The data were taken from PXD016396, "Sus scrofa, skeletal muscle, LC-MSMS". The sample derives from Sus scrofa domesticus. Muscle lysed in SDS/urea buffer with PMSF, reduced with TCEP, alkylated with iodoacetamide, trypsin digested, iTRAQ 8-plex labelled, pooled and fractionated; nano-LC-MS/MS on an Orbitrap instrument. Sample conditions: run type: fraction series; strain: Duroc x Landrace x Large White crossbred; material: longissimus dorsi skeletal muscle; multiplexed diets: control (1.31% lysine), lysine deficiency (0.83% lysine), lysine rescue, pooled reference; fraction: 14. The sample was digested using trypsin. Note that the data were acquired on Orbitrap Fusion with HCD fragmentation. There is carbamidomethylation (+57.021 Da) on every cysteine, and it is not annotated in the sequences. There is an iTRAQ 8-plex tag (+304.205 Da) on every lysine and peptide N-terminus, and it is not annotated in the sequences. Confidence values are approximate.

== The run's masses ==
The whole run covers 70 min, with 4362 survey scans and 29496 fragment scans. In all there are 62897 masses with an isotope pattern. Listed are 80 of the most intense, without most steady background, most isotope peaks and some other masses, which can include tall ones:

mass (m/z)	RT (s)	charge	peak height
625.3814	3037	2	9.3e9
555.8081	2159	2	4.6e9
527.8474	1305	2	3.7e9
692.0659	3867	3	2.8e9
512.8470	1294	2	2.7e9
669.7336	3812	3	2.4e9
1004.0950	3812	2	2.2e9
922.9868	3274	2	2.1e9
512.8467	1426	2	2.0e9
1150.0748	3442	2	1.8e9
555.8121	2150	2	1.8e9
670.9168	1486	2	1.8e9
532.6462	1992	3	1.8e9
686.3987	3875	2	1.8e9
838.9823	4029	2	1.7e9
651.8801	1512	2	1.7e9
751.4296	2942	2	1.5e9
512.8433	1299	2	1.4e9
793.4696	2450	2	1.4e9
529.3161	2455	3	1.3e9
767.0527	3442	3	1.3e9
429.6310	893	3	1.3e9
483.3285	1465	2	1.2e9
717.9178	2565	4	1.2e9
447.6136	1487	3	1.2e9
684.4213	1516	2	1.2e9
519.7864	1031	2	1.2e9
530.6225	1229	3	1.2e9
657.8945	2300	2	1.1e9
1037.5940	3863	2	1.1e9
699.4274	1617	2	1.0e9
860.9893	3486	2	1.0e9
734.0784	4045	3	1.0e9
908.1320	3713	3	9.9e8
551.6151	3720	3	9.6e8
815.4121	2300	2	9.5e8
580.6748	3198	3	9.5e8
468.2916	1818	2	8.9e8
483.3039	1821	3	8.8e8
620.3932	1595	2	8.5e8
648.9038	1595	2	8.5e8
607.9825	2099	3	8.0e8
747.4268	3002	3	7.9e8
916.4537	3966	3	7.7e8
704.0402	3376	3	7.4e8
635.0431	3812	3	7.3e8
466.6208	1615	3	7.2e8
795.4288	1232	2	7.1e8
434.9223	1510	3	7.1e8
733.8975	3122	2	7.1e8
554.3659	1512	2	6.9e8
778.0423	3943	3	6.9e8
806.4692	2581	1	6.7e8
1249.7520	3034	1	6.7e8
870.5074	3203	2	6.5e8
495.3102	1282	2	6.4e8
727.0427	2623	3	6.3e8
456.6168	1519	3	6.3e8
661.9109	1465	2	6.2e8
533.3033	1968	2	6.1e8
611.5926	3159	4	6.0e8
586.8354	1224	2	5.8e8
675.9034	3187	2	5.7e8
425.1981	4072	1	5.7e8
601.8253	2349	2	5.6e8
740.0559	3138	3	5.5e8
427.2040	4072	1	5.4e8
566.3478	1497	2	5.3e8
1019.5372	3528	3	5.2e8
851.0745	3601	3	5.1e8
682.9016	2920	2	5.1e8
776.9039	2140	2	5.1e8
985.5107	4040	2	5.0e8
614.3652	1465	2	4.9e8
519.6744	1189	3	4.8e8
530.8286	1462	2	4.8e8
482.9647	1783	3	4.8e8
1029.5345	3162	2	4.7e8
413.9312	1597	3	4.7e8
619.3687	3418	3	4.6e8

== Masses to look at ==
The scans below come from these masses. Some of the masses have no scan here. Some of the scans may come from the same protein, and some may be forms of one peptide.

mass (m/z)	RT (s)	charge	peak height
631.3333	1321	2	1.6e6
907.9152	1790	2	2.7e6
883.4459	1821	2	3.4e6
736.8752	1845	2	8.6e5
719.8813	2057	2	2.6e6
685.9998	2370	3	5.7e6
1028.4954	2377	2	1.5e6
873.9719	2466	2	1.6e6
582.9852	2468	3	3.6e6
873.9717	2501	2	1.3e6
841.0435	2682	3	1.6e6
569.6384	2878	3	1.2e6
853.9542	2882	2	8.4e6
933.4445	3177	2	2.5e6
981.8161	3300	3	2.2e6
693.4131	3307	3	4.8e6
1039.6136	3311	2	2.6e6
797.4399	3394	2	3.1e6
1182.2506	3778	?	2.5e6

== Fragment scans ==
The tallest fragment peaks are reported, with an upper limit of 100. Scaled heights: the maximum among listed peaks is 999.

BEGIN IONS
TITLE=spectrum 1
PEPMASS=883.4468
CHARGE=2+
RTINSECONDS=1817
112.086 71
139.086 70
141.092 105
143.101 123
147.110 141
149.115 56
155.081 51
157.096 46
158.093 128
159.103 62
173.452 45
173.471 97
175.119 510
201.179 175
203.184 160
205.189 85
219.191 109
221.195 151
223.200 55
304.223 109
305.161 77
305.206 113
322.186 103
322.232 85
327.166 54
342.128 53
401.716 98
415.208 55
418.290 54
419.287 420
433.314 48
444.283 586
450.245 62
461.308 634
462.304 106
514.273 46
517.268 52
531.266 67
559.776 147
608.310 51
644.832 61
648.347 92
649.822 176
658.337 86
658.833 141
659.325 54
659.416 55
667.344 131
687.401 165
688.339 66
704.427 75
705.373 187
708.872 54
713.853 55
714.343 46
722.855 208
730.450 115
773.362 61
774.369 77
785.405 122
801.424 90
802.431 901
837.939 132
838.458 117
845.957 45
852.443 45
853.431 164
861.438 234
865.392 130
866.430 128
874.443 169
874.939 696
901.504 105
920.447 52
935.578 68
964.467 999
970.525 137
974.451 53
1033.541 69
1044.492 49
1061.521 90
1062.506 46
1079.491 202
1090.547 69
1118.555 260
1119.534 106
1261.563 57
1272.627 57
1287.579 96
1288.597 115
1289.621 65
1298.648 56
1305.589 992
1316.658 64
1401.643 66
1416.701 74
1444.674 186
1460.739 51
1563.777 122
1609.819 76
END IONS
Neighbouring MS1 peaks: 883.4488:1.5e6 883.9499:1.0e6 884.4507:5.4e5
Best candidate: RPEDVCGPTQFR (high, 99%)
Protein: Basement membrane-specific heparan sulfate proteoglycan core protein (A0A481BCW8)
Peaks accounted for:
112.086,immonium R-NH3
155.081,int GP
158.093,y1-NH3
175.119,y1
305.161,y2-NH3
322.186,y2
327.166,int PTQ
342.128,int PED
433.314,a1
450.245,y3
461.308,b1
531.266,b6++
559.776,b7++
608.310,b8++
648.347,y5
649.822,b9-H2O++
658.833,b9++
659.416,a3
687.401,b3
688.339,y6-NH3
705.373,y6
713.853,b10-H2O++
714.343,b10-NH3++
722.855,b10++
785.405,b4-NH3
802.431,b4
865.392,y7
874.443,precursor-H2O++
874.939,precursor-NH3++
901.504,b5
964.467,y8
1033.541,a6
1044.492,b6-NH3
1061.521,b6
1079.491,y9
1118.555,b7
1287.579,y11-H2O
1298.648,b9-H2O
1305.589,y11
1316.658,b9

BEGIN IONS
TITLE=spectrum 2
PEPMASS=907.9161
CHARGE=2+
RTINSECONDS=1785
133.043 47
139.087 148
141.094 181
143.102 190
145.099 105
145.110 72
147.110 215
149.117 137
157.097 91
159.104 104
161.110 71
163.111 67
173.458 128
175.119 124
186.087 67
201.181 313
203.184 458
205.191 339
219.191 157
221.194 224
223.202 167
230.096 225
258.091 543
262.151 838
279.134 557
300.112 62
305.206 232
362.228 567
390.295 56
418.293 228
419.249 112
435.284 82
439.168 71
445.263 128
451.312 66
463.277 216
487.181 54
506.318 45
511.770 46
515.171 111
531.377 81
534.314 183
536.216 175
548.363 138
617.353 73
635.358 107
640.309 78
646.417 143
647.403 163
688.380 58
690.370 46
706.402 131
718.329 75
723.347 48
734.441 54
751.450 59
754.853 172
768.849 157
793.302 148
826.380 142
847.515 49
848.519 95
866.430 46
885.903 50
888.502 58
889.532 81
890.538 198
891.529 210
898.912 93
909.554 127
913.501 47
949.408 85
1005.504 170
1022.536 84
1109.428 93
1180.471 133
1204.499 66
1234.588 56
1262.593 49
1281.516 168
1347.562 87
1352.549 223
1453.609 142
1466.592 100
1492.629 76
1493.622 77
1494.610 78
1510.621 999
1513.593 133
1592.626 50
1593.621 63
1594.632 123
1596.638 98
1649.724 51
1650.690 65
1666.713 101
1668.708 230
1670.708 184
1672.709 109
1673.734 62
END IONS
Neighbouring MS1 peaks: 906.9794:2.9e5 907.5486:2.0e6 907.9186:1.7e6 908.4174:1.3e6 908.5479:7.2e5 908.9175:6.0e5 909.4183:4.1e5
Best candidate: GTATACRPCPCPY (high, 99%)
Protein: Basement membrane-specific heparan sulfate proteoglycan core protein (A0A481BCW8)
Peaks accounted for:
133.043,immonium C(cam)
279.134,y2
362.228,b1
435.284,a2
439.168,y3
445.263,b2-H2O
463.277,b2
506.318,a3
511.770,b7++
515.171,int PCPC
534.314,b3
536.216,y4
617.353,b4-H2O
635.358,b4
640.309,b9++
688.380,b5-H2O
706.402,b5
768.849,b11++
793.302,y6
866.430,b6
898.912,precursor-H2O++
949.408,y7
1005.504,b7-NH3
1022.536,b7
1109.428,y8
1180.471,y9
1262.593,b9-NH3
1281.516,y10
1352.549,y11
1453.609,y12

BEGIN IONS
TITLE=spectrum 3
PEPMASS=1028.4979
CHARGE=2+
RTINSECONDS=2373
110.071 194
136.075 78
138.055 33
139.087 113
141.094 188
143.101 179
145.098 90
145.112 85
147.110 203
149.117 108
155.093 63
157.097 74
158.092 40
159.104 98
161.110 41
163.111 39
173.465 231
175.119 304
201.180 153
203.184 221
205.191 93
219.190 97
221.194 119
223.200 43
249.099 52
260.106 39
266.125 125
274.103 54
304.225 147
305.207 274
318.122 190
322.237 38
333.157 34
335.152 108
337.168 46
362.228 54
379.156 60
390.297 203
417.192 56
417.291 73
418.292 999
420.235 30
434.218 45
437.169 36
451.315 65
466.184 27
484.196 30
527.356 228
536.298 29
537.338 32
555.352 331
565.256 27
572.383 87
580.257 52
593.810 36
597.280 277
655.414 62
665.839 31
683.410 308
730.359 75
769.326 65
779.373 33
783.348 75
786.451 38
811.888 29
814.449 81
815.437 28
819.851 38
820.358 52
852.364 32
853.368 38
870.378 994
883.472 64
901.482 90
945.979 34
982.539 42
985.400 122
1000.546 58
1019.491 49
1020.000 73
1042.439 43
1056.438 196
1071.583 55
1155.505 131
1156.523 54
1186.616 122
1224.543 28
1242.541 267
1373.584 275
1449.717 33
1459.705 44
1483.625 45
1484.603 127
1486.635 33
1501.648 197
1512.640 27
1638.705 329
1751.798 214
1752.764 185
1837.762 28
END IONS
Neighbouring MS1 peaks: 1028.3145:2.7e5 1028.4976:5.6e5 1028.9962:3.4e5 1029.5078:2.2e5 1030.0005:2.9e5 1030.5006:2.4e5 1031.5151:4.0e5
Best candidate: LHQMSVADSGEYVCR (high, 99%)
Protein: Basement membrane-specific heparan sulfate proteoglycan core protein (A0A481BCW8)
Peaks accounted for:
110.071,immonium H
136.075,immonium Y
158.092,y1-NH3
175.119,y1
260.106,int QM
266.125,int HQ
274.103,int ADS
318.122,y2-NH3
335.152,y2
390.297,a1
417.192,y3-NH3
418.292,b1
434.218,y3
437.169,int SGEY
484.196,y8-H2O++
527.356,a2
536.298,b7++
537.338,b2-H2O
555.352,b2
580.257,y4-NH3
593.810,b8++
597.280,y4
655.414,a3
665.839,b10++
683.410,b3
730.359,b11++
783.348,y6
811.888,b12++
814.449,b4
819.851,y14++
820.358,y14++ isotope
852.364,y7-H2O
870.378,y7
883.472,b5-H2O
901.482,b5
982.539,b6-H2O
985.400,y8
1000.546,b6
1019.491,precursor-H2O++
1020.000,precursor-NH3++
1056.438,y9
1071.583,b7
1155.505,y10
1186.616,b8
1224.543,y11-H2O
1242.541,y11
1373.584,y12
1459.705,b11
1483.625,y13-H2O
1484.603,y13-NH3
1501.648,y13
1638.705,y14

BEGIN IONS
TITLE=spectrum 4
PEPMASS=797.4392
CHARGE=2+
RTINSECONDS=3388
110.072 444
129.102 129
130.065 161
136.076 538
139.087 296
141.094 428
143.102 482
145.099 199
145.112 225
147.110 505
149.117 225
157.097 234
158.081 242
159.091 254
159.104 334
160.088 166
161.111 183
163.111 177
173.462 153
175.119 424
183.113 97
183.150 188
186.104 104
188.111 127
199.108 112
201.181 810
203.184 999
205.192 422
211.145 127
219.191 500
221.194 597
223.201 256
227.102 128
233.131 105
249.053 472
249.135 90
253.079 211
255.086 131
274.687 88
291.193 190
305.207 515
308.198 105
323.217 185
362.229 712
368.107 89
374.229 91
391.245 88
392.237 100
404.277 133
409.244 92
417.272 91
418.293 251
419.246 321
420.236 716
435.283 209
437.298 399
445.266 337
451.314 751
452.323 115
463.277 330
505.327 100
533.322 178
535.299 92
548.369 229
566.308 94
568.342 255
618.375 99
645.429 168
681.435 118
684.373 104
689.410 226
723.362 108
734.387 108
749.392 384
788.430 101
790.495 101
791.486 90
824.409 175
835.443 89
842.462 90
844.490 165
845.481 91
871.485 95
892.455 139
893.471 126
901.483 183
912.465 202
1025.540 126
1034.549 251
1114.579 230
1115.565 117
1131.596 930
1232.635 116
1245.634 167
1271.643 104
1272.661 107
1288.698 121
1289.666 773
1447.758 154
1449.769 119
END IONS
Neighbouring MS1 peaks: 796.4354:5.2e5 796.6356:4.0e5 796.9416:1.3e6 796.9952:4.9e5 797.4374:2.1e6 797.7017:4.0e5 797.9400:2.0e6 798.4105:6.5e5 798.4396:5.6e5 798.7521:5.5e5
Best candidate: GTPPLTFQWSR (high, 99%)
Protein: Basement membrane-specific heparan sulfate proteoglycan core protein (A0A481BCW8)
Peaks accounted for:
159.091,immonium W
175.119,y1
362.229,b1
435.283,a2
445.266,b2-H2O
463.277,b2
566.308,y9++
723.362,y5
788.430,precursor-H2O++
824.409,y6
1034.549,y8
1114.579,y9-NH3
1131.596,y9
1232.635,y10

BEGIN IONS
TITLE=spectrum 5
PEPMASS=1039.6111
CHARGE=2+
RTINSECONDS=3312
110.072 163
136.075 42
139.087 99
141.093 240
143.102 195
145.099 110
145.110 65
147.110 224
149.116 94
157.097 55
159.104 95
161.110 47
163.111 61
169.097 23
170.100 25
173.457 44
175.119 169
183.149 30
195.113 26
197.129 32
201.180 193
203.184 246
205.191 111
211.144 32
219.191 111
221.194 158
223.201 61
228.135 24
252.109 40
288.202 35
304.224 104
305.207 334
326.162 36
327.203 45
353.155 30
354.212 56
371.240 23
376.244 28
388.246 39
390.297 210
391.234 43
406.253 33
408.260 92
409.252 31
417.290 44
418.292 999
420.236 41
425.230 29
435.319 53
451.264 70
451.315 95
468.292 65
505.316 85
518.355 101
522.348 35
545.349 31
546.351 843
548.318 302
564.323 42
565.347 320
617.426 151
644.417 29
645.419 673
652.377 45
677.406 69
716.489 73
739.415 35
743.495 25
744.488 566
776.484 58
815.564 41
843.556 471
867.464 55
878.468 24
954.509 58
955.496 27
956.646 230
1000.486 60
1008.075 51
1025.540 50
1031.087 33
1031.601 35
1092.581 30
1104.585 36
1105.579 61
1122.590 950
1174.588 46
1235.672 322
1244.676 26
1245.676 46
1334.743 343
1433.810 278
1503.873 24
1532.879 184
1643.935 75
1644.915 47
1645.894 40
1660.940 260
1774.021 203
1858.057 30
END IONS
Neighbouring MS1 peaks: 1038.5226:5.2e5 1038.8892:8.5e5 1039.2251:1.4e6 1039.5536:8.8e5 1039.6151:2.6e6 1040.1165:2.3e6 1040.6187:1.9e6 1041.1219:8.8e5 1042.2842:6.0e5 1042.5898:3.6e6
Best candidate: IQVVVLPASGASSPPPVR (high, 99%)
Protein: Basement membrane-specific heparan sulfate proteoglycan core protein (A0A481BCW8)
Peaks accounted for:
169.097,int PA
175.119,y1
183.149,int LP-CO
195.113,int PP
197.129,int PV
211.144,int LP
228.135,int QV
327.203,int QVV
354.212,y3-NH3
371.240,y3
390.297,a1
391.234,int PPPV
418.292,b1
425.230,y9-H2O++
451.264,y4-NH3
468.292,y4
518.355,a2
546.351,b2
548.318,y5-NH3
565.347,y5
617.426,a3
645.419,b3
652.377,y6
739.415,y7
744.488,b4
815.564,a5
843.556,b5
867.464,y9
954.509,y10
956.646,b6
1025.540,y11
1104.585,y12-H2O
1105.579,y12-NH3
1122.590,y12
1235.672,y13
1334.743,y14
1433.810,y15
1532.879,y16
1660.940,y17

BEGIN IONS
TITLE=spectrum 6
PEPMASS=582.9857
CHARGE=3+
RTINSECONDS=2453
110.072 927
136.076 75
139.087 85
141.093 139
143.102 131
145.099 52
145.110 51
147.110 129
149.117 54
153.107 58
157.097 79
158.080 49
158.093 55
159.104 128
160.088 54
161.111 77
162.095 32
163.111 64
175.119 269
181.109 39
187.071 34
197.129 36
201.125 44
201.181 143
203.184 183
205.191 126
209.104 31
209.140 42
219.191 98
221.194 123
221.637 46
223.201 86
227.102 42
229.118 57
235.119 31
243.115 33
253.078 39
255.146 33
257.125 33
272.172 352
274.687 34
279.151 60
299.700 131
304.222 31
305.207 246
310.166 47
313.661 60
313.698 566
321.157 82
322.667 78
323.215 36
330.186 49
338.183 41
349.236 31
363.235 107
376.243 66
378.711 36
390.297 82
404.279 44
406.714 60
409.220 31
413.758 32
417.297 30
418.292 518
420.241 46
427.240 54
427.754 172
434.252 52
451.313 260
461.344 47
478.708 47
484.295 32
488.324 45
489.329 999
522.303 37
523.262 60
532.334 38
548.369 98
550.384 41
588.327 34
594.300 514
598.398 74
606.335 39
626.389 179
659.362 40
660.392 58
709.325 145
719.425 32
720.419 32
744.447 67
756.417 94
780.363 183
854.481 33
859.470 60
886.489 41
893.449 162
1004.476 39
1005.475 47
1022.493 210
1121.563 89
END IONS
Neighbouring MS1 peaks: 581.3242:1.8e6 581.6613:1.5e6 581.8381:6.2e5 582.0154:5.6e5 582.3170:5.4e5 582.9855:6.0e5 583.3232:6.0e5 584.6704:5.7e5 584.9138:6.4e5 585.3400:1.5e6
Best candidate: IAHVELADAGQYR (high, 99%)
Protein: Basement membrane-specific heparan sulfate proteoglycan core protein (A0A481BCW8)
Peaks accounted for:
110.072,immonium H
136.076,immonium Y
158.093,y1-NH3
175.119,y1
181.109,int AH-CO
187.071,int AD
201.125,int VE-CO
209.104,int AH
229.118,int VE
257.125,int AGQ
313.698,b3++
321.157,y2-NH3
338.183,y2
363.235,b4++
390.297,a1
418.292,b1
427.754,b5++
461.344,a2
484.295,b6++
489.329,b2
523.262,y4
594.300,y5
598.398,a3
626.389,b3
709.325,y6
780.363,y7
893.449,y8
1004.476,y9-H2O
1005.475,y9-NH3
1022.493,y9
1121.563,y10

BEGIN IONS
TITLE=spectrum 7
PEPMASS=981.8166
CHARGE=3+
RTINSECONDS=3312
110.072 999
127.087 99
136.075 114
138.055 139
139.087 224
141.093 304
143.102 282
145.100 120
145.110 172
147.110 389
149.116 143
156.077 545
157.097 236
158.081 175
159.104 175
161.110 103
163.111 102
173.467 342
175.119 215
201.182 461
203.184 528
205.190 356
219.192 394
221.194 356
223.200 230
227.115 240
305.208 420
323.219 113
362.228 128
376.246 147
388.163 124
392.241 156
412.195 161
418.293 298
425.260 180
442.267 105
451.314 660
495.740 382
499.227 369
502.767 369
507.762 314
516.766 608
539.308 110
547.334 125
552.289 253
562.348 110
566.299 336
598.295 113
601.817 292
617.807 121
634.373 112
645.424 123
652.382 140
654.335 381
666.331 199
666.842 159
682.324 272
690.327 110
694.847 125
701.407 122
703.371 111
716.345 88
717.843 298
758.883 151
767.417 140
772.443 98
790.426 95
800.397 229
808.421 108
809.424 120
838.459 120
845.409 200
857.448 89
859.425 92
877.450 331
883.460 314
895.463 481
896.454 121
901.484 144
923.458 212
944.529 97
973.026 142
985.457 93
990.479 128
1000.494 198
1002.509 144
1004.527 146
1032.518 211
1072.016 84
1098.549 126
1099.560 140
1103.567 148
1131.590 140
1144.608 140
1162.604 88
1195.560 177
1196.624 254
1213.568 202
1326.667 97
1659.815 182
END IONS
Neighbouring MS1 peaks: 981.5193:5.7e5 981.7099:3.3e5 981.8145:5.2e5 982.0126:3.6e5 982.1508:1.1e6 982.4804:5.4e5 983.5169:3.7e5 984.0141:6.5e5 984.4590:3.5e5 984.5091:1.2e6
Best candidate: IESSSSHVAEGQTLDLNCLVSGQAH (high, 99%)
Protein: Basement membrane-specific heparan sulfate proteoglycan core protein (A0A481BCW8)
Peaks accounted for:
110.072,immonium H
156.077,y1
227.115,y2
388.163,int LNC
412.195,y4
418.293,b1
499.227,y5
507.762,b7-H2O++
516.766,b7++
547.334,b2
566.299,b8++
598.295,y6
601.817,b9++
634.373,b3
666.331,b10++
694.847,b11++
758.883,b12++
790.426,b5-H2O
800.397,b13-H2O++
808.421,b5
857.448,b14-NH3++
877.450,b6-H2O
895.463,b6
923.458,b15++
985.457,y9
1004.527,a7
1032.518,b7
1098.549,y10
1099.560,y10 isotope
1131.590,b8
1195.560,y11-H2O
1213.568,y11
1326.667,y12

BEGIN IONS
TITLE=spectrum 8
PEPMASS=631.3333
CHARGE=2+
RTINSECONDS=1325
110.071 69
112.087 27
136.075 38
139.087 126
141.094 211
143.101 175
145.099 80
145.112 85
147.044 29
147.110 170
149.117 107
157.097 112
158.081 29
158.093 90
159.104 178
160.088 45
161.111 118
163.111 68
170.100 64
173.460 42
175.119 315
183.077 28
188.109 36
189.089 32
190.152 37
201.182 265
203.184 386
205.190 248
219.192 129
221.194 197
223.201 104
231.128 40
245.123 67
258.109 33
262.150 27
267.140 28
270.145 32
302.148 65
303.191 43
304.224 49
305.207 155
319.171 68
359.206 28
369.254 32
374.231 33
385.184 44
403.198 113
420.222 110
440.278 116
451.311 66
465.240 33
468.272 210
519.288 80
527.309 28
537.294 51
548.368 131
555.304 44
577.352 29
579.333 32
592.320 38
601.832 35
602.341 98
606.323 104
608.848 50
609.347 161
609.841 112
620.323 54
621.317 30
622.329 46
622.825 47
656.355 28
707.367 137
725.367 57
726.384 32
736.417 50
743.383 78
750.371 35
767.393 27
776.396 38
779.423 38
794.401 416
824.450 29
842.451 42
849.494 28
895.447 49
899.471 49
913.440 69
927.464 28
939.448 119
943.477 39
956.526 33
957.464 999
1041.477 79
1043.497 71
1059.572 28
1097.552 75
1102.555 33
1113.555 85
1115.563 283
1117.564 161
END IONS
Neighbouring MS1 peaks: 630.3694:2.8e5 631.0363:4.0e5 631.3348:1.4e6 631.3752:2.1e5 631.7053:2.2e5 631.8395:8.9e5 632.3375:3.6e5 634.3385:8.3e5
Best candidate: YSTSVTGSR (high, 99%)
Protein: SH3 domain-binding glutamic acid-rich-like protein (SH3BGRL3, A0A286ZWS0)
Peaks accounted for:
112.087,immonium R-NH3
136.075,immonium Y
158.093,y1-NH3
175.119,y1
245.123,y2-NH3
262.150,y2
302.148,y3-NH3
319.171,y3
403.198,y4-NH3
420.222,y4
440.278,a1
468.272,b1
519.288,y5
527.309,a2
537.294,b2-H2O
555.304,b2
606.323,y6
622.329,precursor-H2O++
622.825,precursor-NH3++
656.355,b3
707.367,y7
725.367,b4-H2O
743.383,b4
776.396,y8-H2O
794.401,y8
824.450,b5-H2O
842.451,b5

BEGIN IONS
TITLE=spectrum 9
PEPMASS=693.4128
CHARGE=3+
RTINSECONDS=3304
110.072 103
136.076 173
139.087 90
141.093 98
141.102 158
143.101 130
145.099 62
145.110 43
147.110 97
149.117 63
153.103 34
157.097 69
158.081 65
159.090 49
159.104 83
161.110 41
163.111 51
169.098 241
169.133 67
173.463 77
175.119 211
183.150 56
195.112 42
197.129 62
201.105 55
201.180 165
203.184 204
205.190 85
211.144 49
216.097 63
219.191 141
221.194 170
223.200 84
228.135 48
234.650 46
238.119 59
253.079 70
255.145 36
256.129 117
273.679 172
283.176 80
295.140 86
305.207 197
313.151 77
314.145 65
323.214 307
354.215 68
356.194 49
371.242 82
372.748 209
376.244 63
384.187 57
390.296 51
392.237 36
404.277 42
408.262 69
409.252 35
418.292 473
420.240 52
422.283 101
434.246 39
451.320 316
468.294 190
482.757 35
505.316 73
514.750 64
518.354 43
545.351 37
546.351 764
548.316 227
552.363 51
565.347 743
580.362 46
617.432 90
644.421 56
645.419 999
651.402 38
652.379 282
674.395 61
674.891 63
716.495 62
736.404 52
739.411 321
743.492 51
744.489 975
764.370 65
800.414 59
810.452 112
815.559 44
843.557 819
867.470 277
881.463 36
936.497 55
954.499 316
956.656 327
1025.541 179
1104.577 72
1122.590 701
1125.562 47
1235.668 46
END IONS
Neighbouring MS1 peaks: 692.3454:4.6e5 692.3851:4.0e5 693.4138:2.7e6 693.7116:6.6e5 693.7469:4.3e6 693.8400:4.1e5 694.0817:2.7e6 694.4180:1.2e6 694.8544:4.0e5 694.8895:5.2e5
Same neutral mass as scan 5, in a different charge state and at about the same time. The peaks in common include scan 5's y5, y6, y7, y9, y10, y11, y12 and y13.
Best candidate: IQVVVLPASGASSPPPVR (high, 99%)
Protein: Basement membrane-specific heparan sulfate proteoglycan core protein (A0A481BCW8)
Peaks accounted for:
141.102,int PA-CO
169.098,int PA
169.133,int PV-CO
175.119,y1
183.150,int LP-CO
195.112,int PP
197.129,int PV
211.144,int LP
216.097,int ASG
228.135,int QV
234.650,y4++
238.119,int PAS-H2O
256.129,int PAS
283.176,y5++
313.151,int PASG
354.215,y3-NH3
371.242,y3
384.187,int PASGA
390.296,a1
418.292,b1
434.246,y9++
468.294,y4
518.354,a2
546.351,b2
548.316,y5-NH3
565.347,y5
617.432,a3
645.419,b3
652.379,y6
716.495,a4
739.411,y7
744.489,b4
810.452,y8
843.557,b5
867.470,y9
936.497,y10-H2O
954.499,y10
956.656,b6
1025.541,y11
1104.577,y12-H2O
1122.590,y12
1235.668,y13

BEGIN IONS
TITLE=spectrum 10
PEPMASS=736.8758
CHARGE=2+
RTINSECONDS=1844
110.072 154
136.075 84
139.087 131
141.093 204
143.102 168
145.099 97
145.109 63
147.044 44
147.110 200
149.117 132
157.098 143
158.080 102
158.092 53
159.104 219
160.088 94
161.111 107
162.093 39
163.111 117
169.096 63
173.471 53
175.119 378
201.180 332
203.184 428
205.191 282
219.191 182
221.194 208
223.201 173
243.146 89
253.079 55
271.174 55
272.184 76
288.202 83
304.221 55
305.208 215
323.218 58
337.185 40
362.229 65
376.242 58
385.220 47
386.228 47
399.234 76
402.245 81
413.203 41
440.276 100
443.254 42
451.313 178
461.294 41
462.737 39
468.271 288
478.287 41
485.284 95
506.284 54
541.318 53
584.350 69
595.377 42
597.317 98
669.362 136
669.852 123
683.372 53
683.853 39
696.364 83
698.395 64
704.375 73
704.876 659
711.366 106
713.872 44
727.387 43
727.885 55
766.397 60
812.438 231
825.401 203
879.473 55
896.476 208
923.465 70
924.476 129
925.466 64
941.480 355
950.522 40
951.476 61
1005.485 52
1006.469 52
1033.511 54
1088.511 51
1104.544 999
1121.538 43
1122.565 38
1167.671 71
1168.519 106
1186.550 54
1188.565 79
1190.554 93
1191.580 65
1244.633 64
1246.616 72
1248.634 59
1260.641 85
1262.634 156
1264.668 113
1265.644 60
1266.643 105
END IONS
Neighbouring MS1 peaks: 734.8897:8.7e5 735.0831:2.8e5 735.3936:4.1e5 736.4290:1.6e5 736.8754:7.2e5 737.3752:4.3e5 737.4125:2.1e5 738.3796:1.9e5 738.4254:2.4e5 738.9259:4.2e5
Best candidate: YENNVM(ox)NIR (high, 99%)
Protein: Serine/threonine-protein phosphatase (PPP3CA, A0A8D0PCZ9)
Peaks accounted for:
136.075,immonium Y
158.092,y1-NH3
175.119,y1
271.174,y2-NH3
288.202,y2
385.220,y3-NH3
402.245,y3
440.276,a1
468.271,b1
485.284,y4-CH4SO
584.350,y5-CH4SO
597.317,b2
683.372,a3
698.395,y6-CH4SO
704.876,precursor-CH4SO++
711.366,b3
727.885,precursor-H2O++
812.438,y7-CH4SO
825.401,b4
896.476,a5
924.476,b5
941.480,y8-CH4SO
1005.485,y8
1168.519,b7-NH3

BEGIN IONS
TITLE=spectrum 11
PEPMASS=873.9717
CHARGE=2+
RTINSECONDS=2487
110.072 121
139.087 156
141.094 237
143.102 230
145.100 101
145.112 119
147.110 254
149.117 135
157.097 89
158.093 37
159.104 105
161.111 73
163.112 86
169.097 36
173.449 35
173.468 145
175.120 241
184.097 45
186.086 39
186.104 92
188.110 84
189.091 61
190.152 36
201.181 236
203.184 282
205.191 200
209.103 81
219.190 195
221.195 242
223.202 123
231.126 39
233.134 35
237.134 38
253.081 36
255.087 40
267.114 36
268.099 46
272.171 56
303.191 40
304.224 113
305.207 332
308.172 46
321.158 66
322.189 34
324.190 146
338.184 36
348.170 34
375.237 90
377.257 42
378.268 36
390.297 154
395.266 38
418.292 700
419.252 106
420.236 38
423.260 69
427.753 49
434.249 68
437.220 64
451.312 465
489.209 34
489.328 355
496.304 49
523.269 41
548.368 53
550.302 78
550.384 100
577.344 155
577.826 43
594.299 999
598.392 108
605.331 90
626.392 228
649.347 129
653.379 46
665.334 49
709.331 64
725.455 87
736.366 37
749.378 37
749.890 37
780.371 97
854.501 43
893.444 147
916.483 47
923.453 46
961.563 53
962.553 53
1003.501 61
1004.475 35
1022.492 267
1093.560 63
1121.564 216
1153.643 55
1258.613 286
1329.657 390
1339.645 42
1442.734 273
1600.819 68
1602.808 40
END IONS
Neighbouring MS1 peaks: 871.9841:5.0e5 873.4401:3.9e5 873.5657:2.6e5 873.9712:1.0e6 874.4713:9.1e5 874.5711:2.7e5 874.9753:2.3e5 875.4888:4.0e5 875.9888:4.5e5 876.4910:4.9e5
Same neutral mass as scan 6, at another charge. Recurring here: that scan's y2, y4, y5, y6, y7, y8, y9 and y10.
Best candidate: IAHVELADAGQYR (high, 99%)
Protein: Basement membrane-specific heparan sulfate proteoglycan core protein (A0A481BCW8)
Peaks accounted for:
110.072,immonium H
158.093,y1-NH3
175.120,y1
308.172,int AHV
321.158,y2-NH3
338.184,y2
390.297,a1
418.292,b1
489.328,b2
523.269,y4
594.299,y5
598.392,a3
626.392,b3
665.334,y12++
709.331,y6
725.455,b4
780.371,y7
854.501,b5
893.444,y8
1004.475,y9-H2O
1022.492,y9
1121.564,y10
1153.643,b8
1258.613,y11
1329.657,y12

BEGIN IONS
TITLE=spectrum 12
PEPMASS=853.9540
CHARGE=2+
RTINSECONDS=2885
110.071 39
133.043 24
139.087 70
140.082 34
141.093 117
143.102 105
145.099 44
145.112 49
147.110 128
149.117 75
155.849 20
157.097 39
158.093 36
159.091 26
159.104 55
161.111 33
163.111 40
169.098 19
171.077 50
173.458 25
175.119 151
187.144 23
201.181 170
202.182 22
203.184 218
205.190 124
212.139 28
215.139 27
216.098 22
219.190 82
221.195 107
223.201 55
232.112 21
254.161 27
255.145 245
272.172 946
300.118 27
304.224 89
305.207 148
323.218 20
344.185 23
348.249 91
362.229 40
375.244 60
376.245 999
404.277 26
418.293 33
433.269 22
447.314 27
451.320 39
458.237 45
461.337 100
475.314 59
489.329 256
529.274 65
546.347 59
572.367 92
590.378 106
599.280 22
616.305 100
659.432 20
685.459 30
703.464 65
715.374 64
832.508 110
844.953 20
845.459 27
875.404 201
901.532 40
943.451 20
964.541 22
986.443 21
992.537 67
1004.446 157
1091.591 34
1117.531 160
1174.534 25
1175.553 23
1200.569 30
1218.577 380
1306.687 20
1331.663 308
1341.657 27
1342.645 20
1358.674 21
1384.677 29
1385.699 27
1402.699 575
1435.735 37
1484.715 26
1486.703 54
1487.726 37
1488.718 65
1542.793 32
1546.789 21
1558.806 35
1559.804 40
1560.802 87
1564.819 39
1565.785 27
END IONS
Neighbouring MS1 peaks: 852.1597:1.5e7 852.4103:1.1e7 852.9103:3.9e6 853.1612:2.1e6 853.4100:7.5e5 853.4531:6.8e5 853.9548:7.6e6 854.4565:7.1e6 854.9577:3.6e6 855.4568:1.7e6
Best candidate: AITLECVSAGEPR (high, 99%)
Protein: Basement membrane-specific heparan sulfate proteoglycan core protein (A0A481BCW8)
Peaks accounted for:
133.043,immonium C(cam)
158.093,y1-NH3
175.119,y1
187.144,int IT-CO
215.139,int IT
216.098,int SAG
254.161,y2-H2O
255.145,y2-NH3
272.172,y2
376.245,b1
458.237,y4
461.337,a2
489.329,b2
529.274,y5
572.367,b3-H2O
590.378,b3
599.280,y6-NH3
616.305,y6
685.459,b4-H2O
703.464,b4
715.374,y7
832.508,b5
844.953,precursor-H2O++
845.459,precursor-H2O++ isotope
875.404,y8
964.541,a6
986.443,y9-H2O
992.537,b6
1004.446,y9
1117.531,y10
1200.569,y11-H2O
1218.577,y11
1306.687,b10
1331.663,y12
1435.735,b11

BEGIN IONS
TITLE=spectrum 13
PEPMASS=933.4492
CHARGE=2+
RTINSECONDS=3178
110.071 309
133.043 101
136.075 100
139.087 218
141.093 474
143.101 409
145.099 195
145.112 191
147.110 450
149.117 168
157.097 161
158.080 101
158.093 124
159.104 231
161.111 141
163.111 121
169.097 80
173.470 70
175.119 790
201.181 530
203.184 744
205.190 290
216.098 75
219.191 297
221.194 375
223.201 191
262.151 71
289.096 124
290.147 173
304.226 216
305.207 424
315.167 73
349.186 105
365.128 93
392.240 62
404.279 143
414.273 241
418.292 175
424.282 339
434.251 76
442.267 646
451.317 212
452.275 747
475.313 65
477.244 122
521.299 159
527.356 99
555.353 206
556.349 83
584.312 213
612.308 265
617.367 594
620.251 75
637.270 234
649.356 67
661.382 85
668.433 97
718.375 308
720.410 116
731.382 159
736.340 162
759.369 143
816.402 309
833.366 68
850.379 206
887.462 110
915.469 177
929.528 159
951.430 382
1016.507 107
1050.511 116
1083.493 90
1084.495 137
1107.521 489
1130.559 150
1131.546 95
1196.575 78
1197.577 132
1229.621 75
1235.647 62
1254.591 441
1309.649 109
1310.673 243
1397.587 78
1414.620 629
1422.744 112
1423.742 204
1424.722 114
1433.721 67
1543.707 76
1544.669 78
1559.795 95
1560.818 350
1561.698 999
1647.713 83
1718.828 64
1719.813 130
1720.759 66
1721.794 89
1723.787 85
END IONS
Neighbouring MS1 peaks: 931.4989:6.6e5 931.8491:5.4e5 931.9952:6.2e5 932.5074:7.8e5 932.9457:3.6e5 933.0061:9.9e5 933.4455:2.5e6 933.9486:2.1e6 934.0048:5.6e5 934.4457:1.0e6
Best candidate: FCFGVTNVCQSSR (high, 99%)
Protein: Basement membrane-specific heparan sulfate proteoglycan core protein (A0A481BCW8)
Peaks accounted for:
133.043,immonium C(cam)
158.093,y1-NH3
175.119,y1
262.151,y2
315.167,int VTN
349.186,y3
365.128,int CFG
424.282,a1
452.275,b1
477.244,y4
584.312,a2
612.308,b2
620.251,y5-NH3
637.270,y5
731.382,a3
736.340,y6
759.369,b3
816.402,b4
833.366,y7-NH3
850.379,y7
915.469,b5
951.430,y8
1016.507,b6
1050.511,y9
1107.521,y10
1130.559,b7
1229.621,b8
1254.591,y11
1397.587,y12-NH3
1414.620,y12

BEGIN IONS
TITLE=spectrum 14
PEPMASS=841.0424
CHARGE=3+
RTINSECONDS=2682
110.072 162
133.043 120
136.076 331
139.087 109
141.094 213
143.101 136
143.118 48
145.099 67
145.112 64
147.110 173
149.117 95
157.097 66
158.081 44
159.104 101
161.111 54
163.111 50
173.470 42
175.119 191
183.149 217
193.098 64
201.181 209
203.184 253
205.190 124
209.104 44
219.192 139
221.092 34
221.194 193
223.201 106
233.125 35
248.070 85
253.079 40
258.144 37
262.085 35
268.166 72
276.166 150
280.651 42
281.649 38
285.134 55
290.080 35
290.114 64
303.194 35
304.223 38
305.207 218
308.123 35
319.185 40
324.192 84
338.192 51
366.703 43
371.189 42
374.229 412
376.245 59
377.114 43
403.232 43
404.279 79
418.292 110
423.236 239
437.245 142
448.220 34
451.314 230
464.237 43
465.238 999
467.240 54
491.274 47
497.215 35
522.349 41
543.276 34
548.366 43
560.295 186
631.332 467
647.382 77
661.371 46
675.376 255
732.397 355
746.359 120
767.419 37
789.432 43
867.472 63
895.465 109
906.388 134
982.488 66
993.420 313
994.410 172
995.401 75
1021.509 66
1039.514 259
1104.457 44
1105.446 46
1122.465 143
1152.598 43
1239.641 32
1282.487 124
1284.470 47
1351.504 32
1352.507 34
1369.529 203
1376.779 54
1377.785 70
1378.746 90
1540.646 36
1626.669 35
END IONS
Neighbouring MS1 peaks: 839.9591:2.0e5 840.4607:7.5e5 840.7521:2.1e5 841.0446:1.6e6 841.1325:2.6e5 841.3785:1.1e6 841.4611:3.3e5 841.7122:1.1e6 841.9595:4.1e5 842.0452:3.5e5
Best candidate: CPIGYSGLSCESCDAHFTR (high, 99%)
Protein: Basement membrane-specific heparan sulfate proteoglycan core protein (A0A481BCW8)
Peaks accounted for:
110.072,immonium H
133.043,immonium C(cam)
136.076,immonium Y
175.119,y1
193.098,int GY-CO
209.104,int AH
221.092,int GY
248.070,int SC
258.144,int SGL
262.085,int CE-CO
268.166,int PIG
276.166,y2
280.651,y4++
285.134,int HF
290.080,int CE
290.114,int GYS-H2O
308.123,int GYS
377.114,int SCE
423.236,y3
437.245,a1
465.238,b1
497.215,y8++
560.295,y4
631.332,y5
647.382,a3
675.376,b3
732.397,b4
746.359,y6
867.472,a5
895.465,b5
906.388,y7
982.488,b6
993.420,y8
1021.509,b7-H2O
1039.514,b7
1104.457,y9-H2O
1105.446,y9-NH3
1122.465,y9
1152.598,b8
1239.641,b9
1282.487,y10
1351.504,y11-H2O
1352.507,y11-NH3
1369.529,y11
1626.669,y14

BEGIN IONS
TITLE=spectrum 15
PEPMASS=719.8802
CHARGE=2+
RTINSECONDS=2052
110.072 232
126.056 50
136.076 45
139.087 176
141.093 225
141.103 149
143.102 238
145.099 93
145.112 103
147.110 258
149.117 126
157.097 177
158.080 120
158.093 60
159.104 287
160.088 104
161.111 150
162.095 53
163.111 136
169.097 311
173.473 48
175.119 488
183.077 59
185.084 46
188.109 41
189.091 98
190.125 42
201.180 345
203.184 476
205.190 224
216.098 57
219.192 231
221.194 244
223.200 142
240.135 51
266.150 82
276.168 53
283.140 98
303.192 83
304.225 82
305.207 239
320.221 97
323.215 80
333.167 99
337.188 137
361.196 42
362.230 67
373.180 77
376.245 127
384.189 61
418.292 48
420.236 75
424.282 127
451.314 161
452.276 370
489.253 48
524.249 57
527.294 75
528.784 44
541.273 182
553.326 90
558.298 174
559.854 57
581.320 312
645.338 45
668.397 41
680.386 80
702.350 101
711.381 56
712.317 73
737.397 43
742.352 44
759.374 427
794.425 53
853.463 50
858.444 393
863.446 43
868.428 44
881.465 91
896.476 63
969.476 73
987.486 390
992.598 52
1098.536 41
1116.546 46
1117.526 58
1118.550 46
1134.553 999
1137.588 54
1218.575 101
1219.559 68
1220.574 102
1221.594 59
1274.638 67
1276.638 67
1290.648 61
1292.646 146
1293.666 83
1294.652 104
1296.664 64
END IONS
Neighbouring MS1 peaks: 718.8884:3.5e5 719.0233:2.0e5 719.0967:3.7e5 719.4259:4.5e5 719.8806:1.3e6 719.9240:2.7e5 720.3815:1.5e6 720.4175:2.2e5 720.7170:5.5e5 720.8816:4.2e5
Best candidate: FEVGGSPANTR (high, 99%)
Protein: Serine/threonine-protein phosphatase (PPP3CA, A0A8D0PCZ9)
Peaks accounted for:
158.093,y1-NH3
175.119,y1
276.168,y2
283.140,int PAN
373.180,y3-NH3
384.189,int PANT
424.282,a1
452.276,b1
541.273,y5-NH3
553.326,a2
558.298,y5
581.320,b2
645.338,y6
680.386,b3
702.350,y7
711.381,precursor-NH3++
742.352,y8-NH3
759.374,y8
794.425,b5
858.444,y9
863.446,b6-H2O
881.465,b6
969.476,y10-H2O
987.486,y10

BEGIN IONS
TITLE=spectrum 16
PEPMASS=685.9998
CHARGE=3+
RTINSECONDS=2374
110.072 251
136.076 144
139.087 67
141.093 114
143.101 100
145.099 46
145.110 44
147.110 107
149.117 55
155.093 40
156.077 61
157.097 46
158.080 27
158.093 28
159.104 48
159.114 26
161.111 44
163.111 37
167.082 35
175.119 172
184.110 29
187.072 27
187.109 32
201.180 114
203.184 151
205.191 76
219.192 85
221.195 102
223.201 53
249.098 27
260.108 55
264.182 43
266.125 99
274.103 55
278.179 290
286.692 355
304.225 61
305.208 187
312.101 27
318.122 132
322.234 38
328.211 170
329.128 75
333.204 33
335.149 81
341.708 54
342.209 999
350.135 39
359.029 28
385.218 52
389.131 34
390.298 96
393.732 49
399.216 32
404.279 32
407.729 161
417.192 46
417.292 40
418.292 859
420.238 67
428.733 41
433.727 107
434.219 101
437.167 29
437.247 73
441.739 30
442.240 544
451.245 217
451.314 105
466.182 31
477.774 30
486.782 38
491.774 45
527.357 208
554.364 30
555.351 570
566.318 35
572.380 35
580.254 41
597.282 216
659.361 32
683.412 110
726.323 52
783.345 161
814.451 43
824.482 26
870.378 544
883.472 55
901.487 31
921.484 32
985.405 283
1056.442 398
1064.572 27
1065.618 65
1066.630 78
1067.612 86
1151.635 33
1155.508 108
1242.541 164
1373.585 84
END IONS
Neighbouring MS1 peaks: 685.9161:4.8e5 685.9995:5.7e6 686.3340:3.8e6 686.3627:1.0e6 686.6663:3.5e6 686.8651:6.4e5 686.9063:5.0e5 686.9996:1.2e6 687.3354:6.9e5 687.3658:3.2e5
Same neutral mass as scan 3, in a different charge state and at about the same time. Shared peaks include scan 3's y4, y6, y7, y8, y9, y10, y11 and y12.
Best candidate: LHQMSVADSGEYVCR (high, 99%)
Protein: Basement membrane-specific heparan sulfate proteoglycan core protein (A0A481BCW8)
Peaks accounted for:
110.072,immonium H
136.076,immonium Y
158.093,y1-NH3
159.114,int SV-CO
175.119,y1
187.072,int AD
187.109,int SV
260.108,int QM
266.125,int HQ
274.103,int ADS
278.179,b2++
318.122,y2-NH3
333.204,b3-H2O++
335.149,y2
342.209,b3++
350.135,int GEY
389.131,int DSGE
390.298,a1
399.216,b4-NH3++
407.729,b4++
417.192,y3-NH3
418.292,b1
434.219,y3
437.167,int SGEY
442.240,b5-H2O++
451.245,b5++
491.774,b6-H2O++
527.357,a2
555.351,b2
580.254,y4-NH3
597.282,y4
683.412,b3
726.323,y5
783.345,y6
814.451,b4
870.378,y7
883.472,b5-H2O
901.487,b5
985.405,y8
1056.442,y9
1155.508,y10
1242.541,y11
1373.585,y12

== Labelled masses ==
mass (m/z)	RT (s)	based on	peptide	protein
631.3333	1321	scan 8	YSTSVTGSR	SH3BGRL3
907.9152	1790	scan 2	GTATACRPCPCPY	Basement membrane-specific heparan sulfate proteoglycan core protein (A0A481BCW8)
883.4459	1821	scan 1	RPEDVCGPTQFR	Basement membrane-specific heparan sulfate proteoglycan core protein (A0A481BCW8)
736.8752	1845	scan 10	YENNVM(ox)NIR	PPP3CA
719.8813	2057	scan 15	FEVGGSPANTR	PPP3CA
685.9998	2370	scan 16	LHQMSVADSGEYVCR	Basement membrane-specific heparan sulfate proteoglycan core protein (A0A481BCW8)
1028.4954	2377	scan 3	LHQMSVADSGEYVCR	Basement membrane-specific heparan sulfate proteoglycan core protein (A0A481BCW8)
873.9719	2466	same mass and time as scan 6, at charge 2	IAHVELADAGQYR	Basement membrane-specific heparan sulfate proteoglycan core protein (A0A481BCW8)
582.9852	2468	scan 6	IAHVELADAGQYR	Basement membrane-specific heparan sulfate proteoglycan core protein (A0A481BCW8)
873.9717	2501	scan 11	IAHVELADAGQYR	Basement membrane-specific heparan sulfate proteoglycan core protein (A0A481BCW8)
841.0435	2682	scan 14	CPIGYSGLSCESCDAHFTR	Basement membrane-specific heparan sulfate proteoglycan core protein (A0A481BCW8)
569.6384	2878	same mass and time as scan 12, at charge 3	AITLECVSAGEPR	Basement membrane-specific heparan sulfate proteoglycan core protein (A0A481BCW8)
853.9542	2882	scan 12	AITLECVSAGEPR	Basement membrane-specific heparan sulfate proteoglycan core protein (A0A481BCW8)
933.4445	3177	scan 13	FCFGVTNVCQSSR	Basement membrane-specific heparan sulfate proteoglycan core protein (A0A481BCW8)
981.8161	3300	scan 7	IESSSSHVAEGQTLDLNCLVSGQAH	Basement membrane-specific heparan sulfate proteoglycan core protein (A0A481BCW8)
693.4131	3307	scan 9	IQVVVLPASGASSPPPVR	Basement membrane-specific heparan sulfate proteoglycan core protein (A0A481BCW8)
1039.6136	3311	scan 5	IQVVVLPASGASSPPPVR	Basement membrane-specific heparan sulfate proteoglycan core protein (A0A481BCW8)
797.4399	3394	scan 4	GTPPLTFQWSR	Basement membrane-specific heparan sulfate proteoglycan core protein (A0A481BCW8)
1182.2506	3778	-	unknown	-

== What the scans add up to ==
- Scans 1, 2, 3, 4, 5, 6, 7, 9, 11, 12, 13, 14 and 16: 10 peptides of Basement membrane-specific heparan sulfate proteoglycan core protein (A0A481BCW8). These scans cover residues 366-377, 525-537, 736-754, 809-821, 2042-2059, 2454-2478, 2696-2710, 3142-3154, 3336-3346 and 3554-3566 of its 4403 residues.
- Scans 10 and 15: 2 peptides of Serine/threonine-protein phosphatase (PPP3CA, A0A8D0PCZ9). These scans cover residues 134-144 and 356-364 of its 553 residues.